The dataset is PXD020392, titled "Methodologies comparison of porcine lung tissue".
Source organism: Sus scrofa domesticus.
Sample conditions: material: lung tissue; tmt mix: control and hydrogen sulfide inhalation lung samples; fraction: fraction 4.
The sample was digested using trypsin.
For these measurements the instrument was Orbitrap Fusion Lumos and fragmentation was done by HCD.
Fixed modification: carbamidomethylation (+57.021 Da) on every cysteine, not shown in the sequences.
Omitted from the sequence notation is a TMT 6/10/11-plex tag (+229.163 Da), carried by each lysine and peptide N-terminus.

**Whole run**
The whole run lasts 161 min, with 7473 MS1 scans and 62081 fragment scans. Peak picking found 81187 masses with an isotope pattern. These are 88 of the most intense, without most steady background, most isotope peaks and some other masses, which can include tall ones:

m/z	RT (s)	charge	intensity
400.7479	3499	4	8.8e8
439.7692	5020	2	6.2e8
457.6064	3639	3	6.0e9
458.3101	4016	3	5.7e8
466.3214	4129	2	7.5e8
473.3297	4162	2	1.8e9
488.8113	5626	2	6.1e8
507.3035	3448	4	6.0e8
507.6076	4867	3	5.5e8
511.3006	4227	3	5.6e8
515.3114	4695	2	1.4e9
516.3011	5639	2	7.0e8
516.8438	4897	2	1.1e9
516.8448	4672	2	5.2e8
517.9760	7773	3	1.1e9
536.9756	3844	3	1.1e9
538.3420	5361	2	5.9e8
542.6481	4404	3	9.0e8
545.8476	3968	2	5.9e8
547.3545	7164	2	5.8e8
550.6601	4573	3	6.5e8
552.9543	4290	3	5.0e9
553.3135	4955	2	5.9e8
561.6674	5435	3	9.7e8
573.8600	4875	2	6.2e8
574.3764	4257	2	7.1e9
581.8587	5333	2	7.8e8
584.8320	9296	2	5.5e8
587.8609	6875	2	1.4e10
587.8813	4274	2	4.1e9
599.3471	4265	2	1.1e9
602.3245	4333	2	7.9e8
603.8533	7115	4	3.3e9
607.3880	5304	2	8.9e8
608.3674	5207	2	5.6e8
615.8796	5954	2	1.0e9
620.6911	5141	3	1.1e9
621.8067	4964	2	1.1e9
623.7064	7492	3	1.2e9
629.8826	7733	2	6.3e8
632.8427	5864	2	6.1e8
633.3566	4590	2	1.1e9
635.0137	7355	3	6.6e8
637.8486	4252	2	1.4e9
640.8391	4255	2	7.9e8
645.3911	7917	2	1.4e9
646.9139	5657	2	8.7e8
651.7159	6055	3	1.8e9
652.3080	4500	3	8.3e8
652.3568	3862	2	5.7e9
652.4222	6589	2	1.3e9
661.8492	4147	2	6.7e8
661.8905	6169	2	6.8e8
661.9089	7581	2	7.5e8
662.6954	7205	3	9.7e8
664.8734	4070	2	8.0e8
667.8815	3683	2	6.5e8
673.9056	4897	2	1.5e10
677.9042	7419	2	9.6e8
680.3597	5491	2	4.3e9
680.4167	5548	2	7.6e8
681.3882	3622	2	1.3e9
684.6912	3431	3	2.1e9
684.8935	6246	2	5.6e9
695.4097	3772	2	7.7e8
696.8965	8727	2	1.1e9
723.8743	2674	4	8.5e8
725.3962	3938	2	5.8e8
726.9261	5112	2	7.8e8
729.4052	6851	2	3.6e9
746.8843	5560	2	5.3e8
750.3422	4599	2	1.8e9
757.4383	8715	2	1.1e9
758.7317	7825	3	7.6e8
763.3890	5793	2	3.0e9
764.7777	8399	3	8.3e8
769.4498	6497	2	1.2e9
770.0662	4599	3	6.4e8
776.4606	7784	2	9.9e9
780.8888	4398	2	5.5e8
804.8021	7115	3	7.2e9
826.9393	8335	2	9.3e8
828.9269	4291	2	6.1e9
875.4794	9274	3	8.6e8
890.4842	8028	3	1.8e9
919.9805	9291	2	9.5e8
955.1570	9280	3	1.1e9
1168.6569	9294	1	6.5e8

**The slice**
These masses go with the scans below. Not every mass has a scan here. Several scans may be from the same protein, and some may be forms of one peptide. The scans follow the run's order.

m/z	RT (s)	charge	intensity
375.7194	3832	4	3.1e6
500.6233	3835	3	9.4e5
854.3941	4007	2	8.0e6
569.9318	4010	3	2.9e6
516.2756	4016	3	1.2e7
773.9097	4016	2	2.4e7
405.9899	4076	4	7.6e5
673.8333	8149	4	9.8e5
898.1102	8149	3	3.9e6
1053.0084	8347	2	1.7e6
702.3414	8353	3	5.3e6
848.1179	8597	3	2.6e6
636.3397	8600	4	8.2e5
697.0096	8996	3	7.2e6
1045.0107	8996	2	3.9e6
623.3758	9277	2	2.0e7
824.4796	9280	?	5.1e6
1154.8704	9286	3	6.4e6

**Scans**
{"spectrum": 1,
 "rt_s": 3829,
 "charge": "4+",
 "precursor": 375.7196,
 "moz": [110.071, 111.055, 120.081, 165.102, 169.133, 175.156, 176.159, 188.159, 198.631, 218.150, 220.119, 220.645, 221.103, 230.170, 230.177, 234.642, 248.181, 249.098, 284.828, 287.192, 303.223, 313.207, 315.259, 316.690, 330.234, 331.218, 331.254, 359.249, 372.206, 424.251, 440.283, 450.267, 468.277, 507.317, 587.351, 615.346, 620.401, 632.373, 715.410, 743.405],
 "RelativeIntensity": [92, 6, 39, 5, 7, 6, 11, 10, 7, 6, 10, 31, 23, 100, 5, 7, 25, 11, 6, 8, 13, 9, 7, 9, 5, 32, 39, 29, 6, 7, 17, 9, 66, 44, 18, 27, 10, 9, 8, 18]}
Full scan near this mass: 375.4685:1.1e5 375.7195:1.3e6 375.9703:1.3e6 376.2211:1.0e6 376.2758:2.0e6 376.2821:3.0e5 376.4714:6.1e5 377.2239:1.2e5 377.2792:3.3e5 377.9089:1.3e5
Best hit: THFQHLMK, probability 0.99
Protein: Microtubule-actin cross-linking factor 1 (A0A4X1VQE4)
What each peak is:
ion	m/z
y2 +MK	507.317
y3 +L	620.401
b1 +T	331.218
b2 +H	468.277
b2(2+)	234.642
b3 +F	615.346
b4 +Q	743.405
b4(2+)	372.206
y1-NH3	359.249
b2-H2O	450.267
a1	303.223
a2	440.283
a3	587.351
a4	715.410
imm. H	110.071
imm. F	120.081
whole tag	230.170

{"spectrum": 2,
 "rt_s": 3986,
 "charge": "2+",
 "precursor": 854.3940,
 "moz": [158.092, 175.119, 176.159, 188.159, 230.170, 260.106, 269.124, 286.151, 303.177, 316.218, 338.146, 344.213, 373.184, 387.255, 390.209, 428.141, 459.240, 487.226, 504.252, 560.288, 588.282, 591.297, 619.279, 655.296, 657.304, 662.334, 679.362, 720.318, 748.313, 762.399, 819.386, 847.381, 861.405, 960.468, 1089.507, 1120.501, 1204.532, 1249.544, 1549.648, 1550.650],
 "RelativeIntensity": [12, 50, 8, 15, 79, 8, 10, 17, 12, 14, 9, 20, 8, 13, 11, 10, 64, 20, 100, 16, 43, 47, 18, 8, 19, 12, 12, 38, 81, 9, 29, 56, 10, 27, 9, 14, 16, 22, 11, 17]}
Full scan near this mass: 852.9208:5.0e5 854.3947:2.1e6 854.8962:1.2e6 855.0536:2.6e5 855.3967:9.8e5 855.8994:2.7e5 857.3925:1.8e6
Best hit: NDECVLEDNSQR, probability 0.99
Protein: Microtubule-actin cross-linking factor 1 (A0A4X1VQE4)
What each peak is:
ion	m/z
y1 +R	175.119
y2 +Q	303.177
y3 +S	390.209
y4 +N	504.252
y5 +D	619.279
y7 +LE	861.405
y9 +CV	1120.501
y10 +E	1249.544
b1 +N	344.213
b2 +D	459.240
b3 +E	588.282
b4 +C	748.313
b5 +V	847.381
b6 +L	960.468
b7 +E	1089.507
b8 +D	1204.532
y1-NH3	158.092
y2-NH3	286.151
y3-NH3	373.184
y4-NH3	487.226
a1	316.218
a3	560.288
a4	720.318
a5	819.386
int. CV	260.106
whole tag	230.170

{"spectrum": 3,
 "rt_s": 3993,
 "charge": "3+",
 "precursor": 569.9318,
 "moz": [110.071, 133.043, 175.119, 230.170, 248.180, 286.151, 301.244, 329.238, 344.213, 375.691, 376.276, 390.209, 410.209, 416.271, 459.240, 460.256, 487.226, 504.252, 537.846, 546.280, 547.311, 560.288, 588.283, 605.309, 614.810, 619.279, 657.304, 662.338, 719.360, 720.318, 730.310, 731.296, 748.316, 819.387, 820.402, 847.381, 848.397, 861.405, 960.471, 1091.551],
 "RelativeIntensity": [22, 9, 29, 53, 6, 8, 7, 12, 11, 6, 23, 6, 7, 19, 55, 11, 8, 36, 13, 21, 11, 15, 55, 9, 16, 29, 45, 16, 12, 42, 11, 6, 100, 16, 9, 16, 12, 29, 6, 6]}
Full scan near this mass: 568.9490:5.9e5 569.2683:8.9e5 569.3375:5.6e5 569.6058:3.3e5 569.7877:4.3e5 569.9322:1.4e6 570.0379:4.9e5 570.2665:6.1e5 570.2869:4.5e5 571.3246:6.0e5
The same neutral mass as scan 2, in a different charge state and at about the same time. Shared peaks include that scan's b4, b5, b6, y1, y3, y4, y5 and y7.
Best hit: NDECVLEDNSQR, probability 0.99
Protein: Microtubule-actin cross-linking factor 1 (A0A4X1VQE4)
What each peak is:
ion	m/z
y1 +R	175.119
y3 +SQ	390.209
y4 +N	504.252
y5 +D	619.279
y7 +LE	861.405
b1 +N	344.213
b2 +D	459.240
b3 +E	588.283
b4 +C	748.316
b5 +V	847.381
b6 +L	960.471
y2-NH3	286.151
y4-NH3	487.226
a3	560.288
a4	720.318
a5	819.387
imm. C(cam)	133.043
whole tag	230.170

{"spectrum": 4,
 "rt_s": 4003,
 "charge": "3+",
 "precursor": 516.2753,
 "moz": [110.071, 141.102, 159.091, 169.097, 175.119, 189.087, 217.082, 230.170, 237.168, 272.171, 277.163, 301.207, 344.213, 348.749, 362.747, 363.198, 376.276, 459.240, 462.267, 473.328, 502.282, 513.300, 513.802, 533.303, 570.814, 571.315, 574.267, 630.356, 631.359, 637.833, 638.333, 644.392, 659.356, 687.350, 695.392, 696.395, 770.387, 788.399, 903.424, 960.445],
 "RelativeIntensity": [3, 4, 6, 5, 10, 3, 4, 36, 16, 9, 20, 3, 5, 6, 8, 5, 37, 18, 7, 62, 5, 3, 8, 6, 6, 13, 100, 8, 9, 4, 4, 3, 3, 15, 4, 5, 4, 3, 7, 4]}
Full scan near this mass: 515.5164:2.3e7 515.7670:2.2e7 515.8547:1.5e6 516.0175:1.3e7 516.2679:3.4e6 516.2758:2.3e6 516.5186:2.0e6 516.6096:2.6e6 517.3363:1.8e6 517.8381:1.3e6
Best hit: NDDITDGNPK, probability 0.99
Protein: Microtubule-actin cross-linking factor 1 (A0A4X1VQE4)
What each peak is:
ion	m/z
y1 +K	376.276
y2 +P	473.328
y2(2+)	237.168
y4 +GN	644.392
b1 +N	344.213
b2 +D	459.240
b3 +D	574.267
b4 +I	687.350
b5 +T	788.399
b6 +D	903.424
b7 +G	960.445
b5-H2O	770.387
a4	659.356
int. TD-CO	189.087
int. TD	217.082
whole tag	230.170

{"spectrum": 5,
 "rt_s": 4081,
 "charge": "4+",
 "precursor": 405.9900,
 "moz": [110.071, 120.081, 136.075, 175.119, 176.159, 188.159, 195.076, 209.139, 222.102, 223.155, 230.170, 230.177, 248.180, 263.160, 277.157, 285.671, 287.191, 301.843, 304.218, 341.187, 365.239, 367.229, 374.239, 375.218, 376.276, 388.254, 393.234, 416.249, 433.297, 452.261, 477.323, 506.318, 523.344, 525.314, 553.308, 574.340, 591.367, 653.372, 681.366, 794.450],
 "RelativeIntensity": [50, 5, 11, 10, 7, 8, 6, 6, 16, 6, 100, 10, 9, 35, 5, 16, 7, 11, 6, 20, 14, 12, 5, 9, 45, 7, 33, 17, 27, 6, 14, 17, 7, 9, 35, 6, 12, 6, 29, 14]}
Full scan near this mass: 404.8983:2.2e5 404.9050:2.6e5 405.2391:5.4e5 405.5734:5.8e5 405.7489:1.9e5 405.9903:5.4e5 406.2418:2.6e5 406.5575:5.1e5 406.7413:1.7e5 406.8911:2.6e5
Best hit: WHQLHVNTK, probability 0.99
Protein: Microtubule-actin cross-linking factor 1 (A0A4X1VQE4)
What each peak is:
ion	m/z
y1 +K	376.276
y2 +T	477.323
y3 +N	591.367
b1 +W	416.249
b2 +H	553.308
b2(2+)	277.157
b3 +Q	681.366
b3(2+)	341.187
b4 +L	794.450
y3-NH3	574.340
a1	388.254
a2	525.314
a3	653.372
imm. H	110.071
whole tag	230.170

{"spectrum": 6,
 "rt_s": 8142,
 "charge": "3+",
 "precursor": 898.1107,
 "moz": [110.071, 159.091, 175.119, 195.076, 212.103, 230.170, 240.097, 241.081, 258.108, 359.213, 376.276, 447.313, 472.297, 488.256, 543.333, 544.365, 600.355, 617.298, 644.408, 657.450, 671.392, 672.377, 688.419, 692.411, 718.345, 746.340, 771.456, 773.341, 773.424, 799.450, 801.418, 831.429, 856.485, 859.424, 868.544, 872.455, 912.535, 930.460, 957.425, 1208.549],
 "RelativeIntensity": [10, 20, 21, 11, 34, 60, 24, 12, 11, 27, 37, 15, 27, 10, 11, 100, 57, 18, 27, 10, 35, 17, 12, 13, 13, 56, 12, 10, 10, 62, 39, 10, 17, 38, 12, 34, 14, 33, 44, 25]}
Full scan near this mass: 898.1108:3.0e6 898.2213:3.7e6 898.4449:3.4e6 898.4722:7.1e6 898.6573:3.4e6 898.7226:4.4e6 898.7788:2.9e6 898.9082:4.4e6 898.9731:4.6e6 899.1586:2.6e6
Best hit: EEEELAYDWSDNNPNIPAK, probability 0.99
Protein: Microtubule-actin cross-linking factor 1 (A0A4X1VQE4)
What each peak is:
ion	m/z
y1 +K	376.276
y2 +A	447.313
y3 +P	544.365
y4 +I	657.450
y6 +PN	868.544
b1 +E	359.213
b2 +E	488.256
b3 +E	617.298
b4 +E	746.340
b5 +L	859.424
b6 +A	930.460
b8 +YD	1208.549
a4	718.345
a5	831.429
imm. W	159.091
whole tag	230.170
Further peaks fit a co-eluting peptide: ELQAQLQEQQVQVEM[Oxidation]DM[Oxidation]SKPDLTAALR/4 at m/z 898.22, with y1 175.119, b2 472.297, b3 600.355, y6 644.408, b4 671.392, b5 799.450, y8 856.485, b6 912.535

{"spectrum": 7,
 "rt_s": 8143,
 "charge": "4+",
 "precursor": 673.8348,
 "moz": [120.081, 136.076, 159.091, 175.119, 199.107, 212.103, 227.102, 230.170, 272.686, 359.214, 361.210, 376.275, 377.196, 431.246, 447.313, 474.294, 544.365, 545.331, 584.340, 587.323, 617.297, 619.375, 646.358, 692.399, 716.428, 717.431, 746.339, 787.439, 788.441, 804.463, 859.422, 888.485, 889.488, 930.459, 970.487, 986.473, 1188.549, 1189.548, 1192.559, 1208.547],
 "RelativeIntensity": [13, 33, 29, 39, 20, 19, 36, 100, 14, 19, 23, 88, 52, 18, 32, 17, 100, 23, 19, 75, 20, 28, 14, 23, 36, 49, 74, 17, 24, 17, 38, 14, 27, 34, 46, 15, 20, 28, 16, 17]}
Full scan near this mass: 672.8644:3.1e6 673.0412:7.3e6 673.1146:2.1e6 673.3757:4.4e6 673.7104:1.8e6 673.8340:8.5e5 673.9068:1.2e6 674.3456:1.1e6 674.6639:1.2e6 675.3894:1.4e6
The same neutral mass as scan 6, at another charge and at about the same time. Recurring here: scan 6's b3, b4, b5, b6, b8, y1, y2 and y3.
Best hit: EEEELAYDWSDNNPNIPAK, probability 0.99
Protein: Microtubule-actin cross-linking factor 1 (A0A4X1VQE4)
What each peak is:
ion	m/z
y1 +K	376.275
y2 +A	447.313
y3 +P	544.365
y3(2+)	272.686
b1 +E	359.214
b3 +EE	617.297
b4 +E	746.339
b5 +L	859.422
b6 +A	930.459
b8 +YD	1208.547
imm. Y	136.076
imm. W	159.091
whole tag	230.170
Further peaks fit a co-eluting peptide: ELDSITPEVSPGWK/3 at m/z 672.71, with b3 587.323, y3 619.375, y4 716.428, b5 787.439, b6 888.485

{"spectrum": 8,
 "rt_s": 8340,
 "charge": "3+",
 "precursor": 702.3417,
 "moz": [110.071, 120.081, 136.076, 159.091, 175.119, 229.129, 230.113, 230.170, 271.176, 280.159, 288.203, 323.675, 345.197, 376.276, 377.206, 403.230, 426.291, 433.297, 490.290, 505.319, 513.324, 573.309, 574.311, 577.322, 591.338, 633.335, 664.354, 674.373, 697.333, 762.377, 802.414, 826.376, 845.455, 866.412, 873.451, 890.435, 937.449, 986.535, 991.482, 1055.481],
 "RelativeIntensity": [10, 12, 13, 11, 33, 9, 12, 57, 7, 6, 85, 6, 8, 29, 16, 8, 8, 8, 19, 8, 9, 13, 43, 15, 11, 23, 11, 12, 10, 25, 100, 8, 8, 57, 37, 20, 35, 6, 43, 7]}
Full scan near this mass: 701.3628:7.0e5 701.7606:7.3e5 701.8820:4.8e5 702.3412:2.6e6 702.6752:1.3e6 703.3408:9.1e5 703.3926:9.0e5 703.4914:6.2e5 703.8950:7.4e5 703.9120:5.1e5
Best hit: M[Oxidation]LSSSDAITQEFM[Oxidation]DLR, probability 0.99
Protein: Microtubule-actin cross-linking factor 1 (A0A4X1VQE4)
What each peak is:
ion	m/z
y1 +R	175.119
y2 +L	288.203
y3 +D	403.230
y5 +FM[Oxidation]	697.333
y6 +E	826.376
y8 +TQ	1055.481
b1 +M[Oxidation]	377.206
b2 +L	490.290
b3 +S	577.322
b4 +S	664.354
b6 +SD	866.412
b7 +A	937.449
y2-NH3	271.176
y5-CH4SO	633.335
y6-CH4SO	762.377
y7-CH4SO	890.435
y8-CH4SO	991.482
b2-CH4SO	426.291
b3-CH4SO	513.324
b6-CH4SO	802.414
b7-CH4SO	873.451
b8-CH4SO	986.535
imm. F	120.081
whole tag	230.170

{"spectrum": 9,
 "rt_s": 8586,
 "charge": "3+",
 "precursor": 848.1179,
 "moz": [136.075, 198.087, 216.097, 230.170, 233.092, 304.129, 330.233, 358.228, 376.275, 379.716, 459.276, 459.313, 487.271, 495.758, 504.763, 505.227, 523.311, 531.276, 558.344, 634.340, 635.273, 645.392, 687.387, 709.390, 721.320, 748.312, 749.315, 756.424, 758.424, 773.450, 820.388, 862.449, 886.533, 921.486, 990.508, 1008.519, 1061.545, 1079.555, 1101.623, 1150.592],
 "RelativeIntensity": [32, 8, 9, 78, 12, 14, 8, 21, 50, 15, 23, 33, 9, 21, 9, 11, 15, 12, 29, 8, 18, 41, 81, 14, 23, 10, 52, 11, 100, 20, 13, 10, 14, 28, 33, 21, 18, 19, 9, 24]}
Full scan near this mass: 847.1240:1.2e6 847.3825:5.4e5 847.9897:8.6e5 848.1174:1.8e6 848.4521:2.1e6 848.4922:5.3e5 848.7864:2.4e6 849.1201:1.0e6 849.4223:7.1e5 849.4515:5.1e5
Best hit: QTVEAYSAAVQSQLQWM[Oxidation]K, probability 0.99
Protein: Microtubule-actin cross-linking factor 1 (A0A4X1VQE4)
What each peak is:
ion	m/z
y1 +K	376.275
y2 +M[Oxidation]	523.311
y3 +W	709.390
b1 +Q	358.228
b2 +T	459.276
b3 +V	558.344
b4 +E	687.387
b5 +A	758.424
b6 +Y	921.486
b7 +S	1008.519
b8 +A	1079.555
b9 +A	1150.592
y2-CH4SO	459.313
y3-CH4SO	645.392
y4-CH4SO	773.450
y5-CH4SO	886.533
y7-CH4SO	1101.623
b7-H2O	990.508
b8-H2O	1061.545
a1	330.233
int. QS-H2O	198.087
int. QS	216.097
imm. Y	136.075
whole tag	230.170

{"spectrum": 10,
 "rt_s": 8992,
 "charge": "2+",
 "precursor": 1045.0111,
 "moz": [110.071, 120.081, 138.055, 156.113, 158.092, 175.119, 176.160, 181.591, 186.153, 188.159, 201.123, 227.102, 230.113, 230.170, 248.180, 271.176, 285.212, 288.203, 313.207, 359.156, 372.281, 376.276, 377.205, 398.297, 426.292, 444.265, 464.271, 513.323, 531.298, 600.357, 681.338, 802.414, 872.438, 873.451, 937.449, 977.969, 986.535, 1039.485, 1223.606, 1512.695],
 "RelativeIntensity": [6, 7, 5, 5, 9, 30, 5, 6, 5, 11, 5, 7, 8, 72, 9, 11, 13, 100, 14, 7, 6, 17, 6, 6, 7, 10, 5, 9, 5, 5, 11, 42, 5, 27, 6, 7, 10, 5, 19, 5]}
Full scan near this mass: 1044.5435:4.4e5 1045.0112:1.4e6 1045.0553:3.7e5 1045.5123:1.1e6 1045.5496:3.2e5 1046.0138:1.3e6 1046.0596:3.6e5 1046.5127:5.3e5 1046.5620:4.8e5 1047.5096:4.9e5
Relative to scan 8, the neutral mass is about 16.00 Da lighter. The peaks in common include that scan's b1, b7, y1 and y2. Shifted by that mass: that scan's y5 to 681.338, y8 to 1039.485.
Best hit: M[Oxidation]LSSSDAITQEFMDLR, probability 0.99
Protein: Microtubule-actin cross-linking factor 1 (A0A4X1VQE4)
What each peak is:
ion	m/z
y1 +R	175.119
y2 +L	288.203
y5 +FMD	681.338
y8 +TQE	1039.485
y10 +AI	1223.606
y13 +SSD	1512.695
b1 +M[Oxidation]	377.205
b7	937.449
y1-NH3	158.092
y2-NH3	271.176
b2-CH4SO	426.292
b3-CH4SO	513.323
b4-CH4SO	600.357
b6-CH4SO	802.414
b7-CH4SO	873.451
b8-CH4SO	986.535
int. TQE	359.156
imm. F	120.081
whole tag	230.170

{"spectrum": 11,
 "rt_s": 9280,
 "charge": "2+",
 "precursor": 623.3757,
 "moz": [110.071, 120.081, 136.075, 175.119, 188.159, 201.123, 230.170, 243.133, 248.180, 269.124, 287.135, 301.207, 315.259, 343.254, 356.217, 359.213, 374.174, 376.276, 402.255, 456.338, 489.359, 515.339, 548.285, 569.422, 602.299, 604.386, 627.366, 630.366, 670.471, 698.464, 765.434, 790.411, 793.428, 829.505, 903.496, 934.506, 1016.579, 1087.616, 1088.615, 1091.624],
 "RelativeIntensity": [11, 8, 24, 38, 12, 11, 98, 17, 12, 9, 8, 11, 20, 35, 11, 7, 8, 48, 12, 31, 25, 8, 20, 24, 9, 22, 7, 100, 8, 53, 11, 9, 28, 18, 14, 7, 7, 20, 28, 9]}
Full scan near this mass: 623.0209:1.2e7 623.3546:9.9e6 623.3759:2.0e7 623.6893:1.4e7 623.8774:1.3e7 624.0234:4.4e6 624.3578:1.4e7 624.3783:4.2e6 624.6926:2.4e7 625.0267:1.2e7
Best hit: LIIEMLER, probability 0.99
Protein: Microtubule-actin cross-linking factor 1 (A0A4X1VQE4)
What each peak is:
ion	m/z
y1 +R	175.119
y4 +MLE	548.285
y6 +IE	790.411
y7 +I	903.496
b1 +L	343.254
b2 +I	456.338
b3 +I	569.422
b4 +E	698.464
b5 +M	829.505
y2-NH3	287.135
a1	315.259
a4	670.471
int. IIE	356.217
int. IEM	374.174
whole tag	230.170
Further peaks fit a co-eluting peptide: ATLDYLEDIDLK/3 at m/z 623.02, with y1 376.276, b2 402.255, y2 489.359, b3 515.339, y3 604.386, b4 630.366, b5 793.428

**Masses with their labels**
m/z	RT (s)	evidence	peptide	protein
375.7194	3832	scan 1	THFQHLMK	Microtubule-actin cross-linking factor 1 (A0A4X1VQE4)
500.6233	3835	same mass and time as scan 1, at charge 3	THFQHLMK	Microtubule-actin cross-linking factor 1 (A0A4X1VQE4)
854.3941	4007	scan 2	NDECVLEDNSQR	Microtubule-actin cross-linking factor 1 (A0A4X1VQE4)
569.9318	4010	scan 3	NDECVLEDNSQR	Microtubule-actin cross-linking factor 1 (A0A4X1VQE4)
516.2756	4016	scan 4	NDDITDGNPK	Microtubule-actin cross-linking factor 1 (A0A4X1VQE4)
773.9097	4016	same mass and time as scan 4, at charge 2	NDDITDGNPK	Microtubule-actin cross-linking factor 1 (A0A4X1VQE4)
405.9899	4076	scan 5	WHQLHVNTK	Microtubule-actin cross-linking factor 1 (A0A4X1VQE4)
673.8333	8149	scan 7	EEEELAYDWSDNNPNIPAK	Microtubule-actin cross-linking factor 1 (A0A4X1VQE4)
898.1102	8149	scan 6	EEEELAYDWSDNNPNIPAK	Microtubule-actin cross-linking factor 1 (A0A4X1VQE4)
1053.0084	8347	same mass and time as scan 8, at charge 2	M[Oxidation]LSSSDAITQEFM[Oxidation]DLR	Microtubule-actin cross-linking factor 1 (A0A4X1VQE4)
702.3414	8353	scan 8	M[Oxidation]LSSSDAITQEFM[Oxidation]DLR	Microtubule-actin cross-linking factor 1 (A0A4X1VQE4)
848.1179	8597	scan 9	QTVEAYSAAVQSQLQWM[Oxidation]K	Microtubule-actin cross-linking factor 1 (A0A4X1VQE4)
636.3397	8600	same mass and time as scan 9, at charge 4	QTVEAYSAAVQSQLQWM[Oxidation]K	Microtubule-actin cross-linking factor 1 (A0A4X1VQE4)
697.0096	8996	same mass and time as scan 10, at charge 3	M[Oxidation]LSSSDAITQEFMDLR	Microtubule-actin cross-linking factor 1 (A0A4X1VQE4)
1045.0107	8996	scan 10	M[Oxidation]LSSSDAITQEFMDLR	Microtubule-actin cross-linking factor 1 (A0A4X1VQE4)
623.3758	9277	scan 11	LIIEMLER	Microtubule-actin cross-linking factor 1 (A0A4X1VQE4)
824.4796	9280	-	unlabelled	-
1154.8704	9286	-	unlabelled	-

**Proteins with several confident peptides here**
- Scans 1, 2, 3, 4, 5, 6, 7, 8, 9, 10 and 11: 8 peptides of Microtubule-actin cross-linking factor 1 (A0A4X1VQE4). These scans cover residues 107-116, 357-364, 648-666, 703-720, 837-848, 895-903, 975-982 and 1322-1337 of its 7450 residues.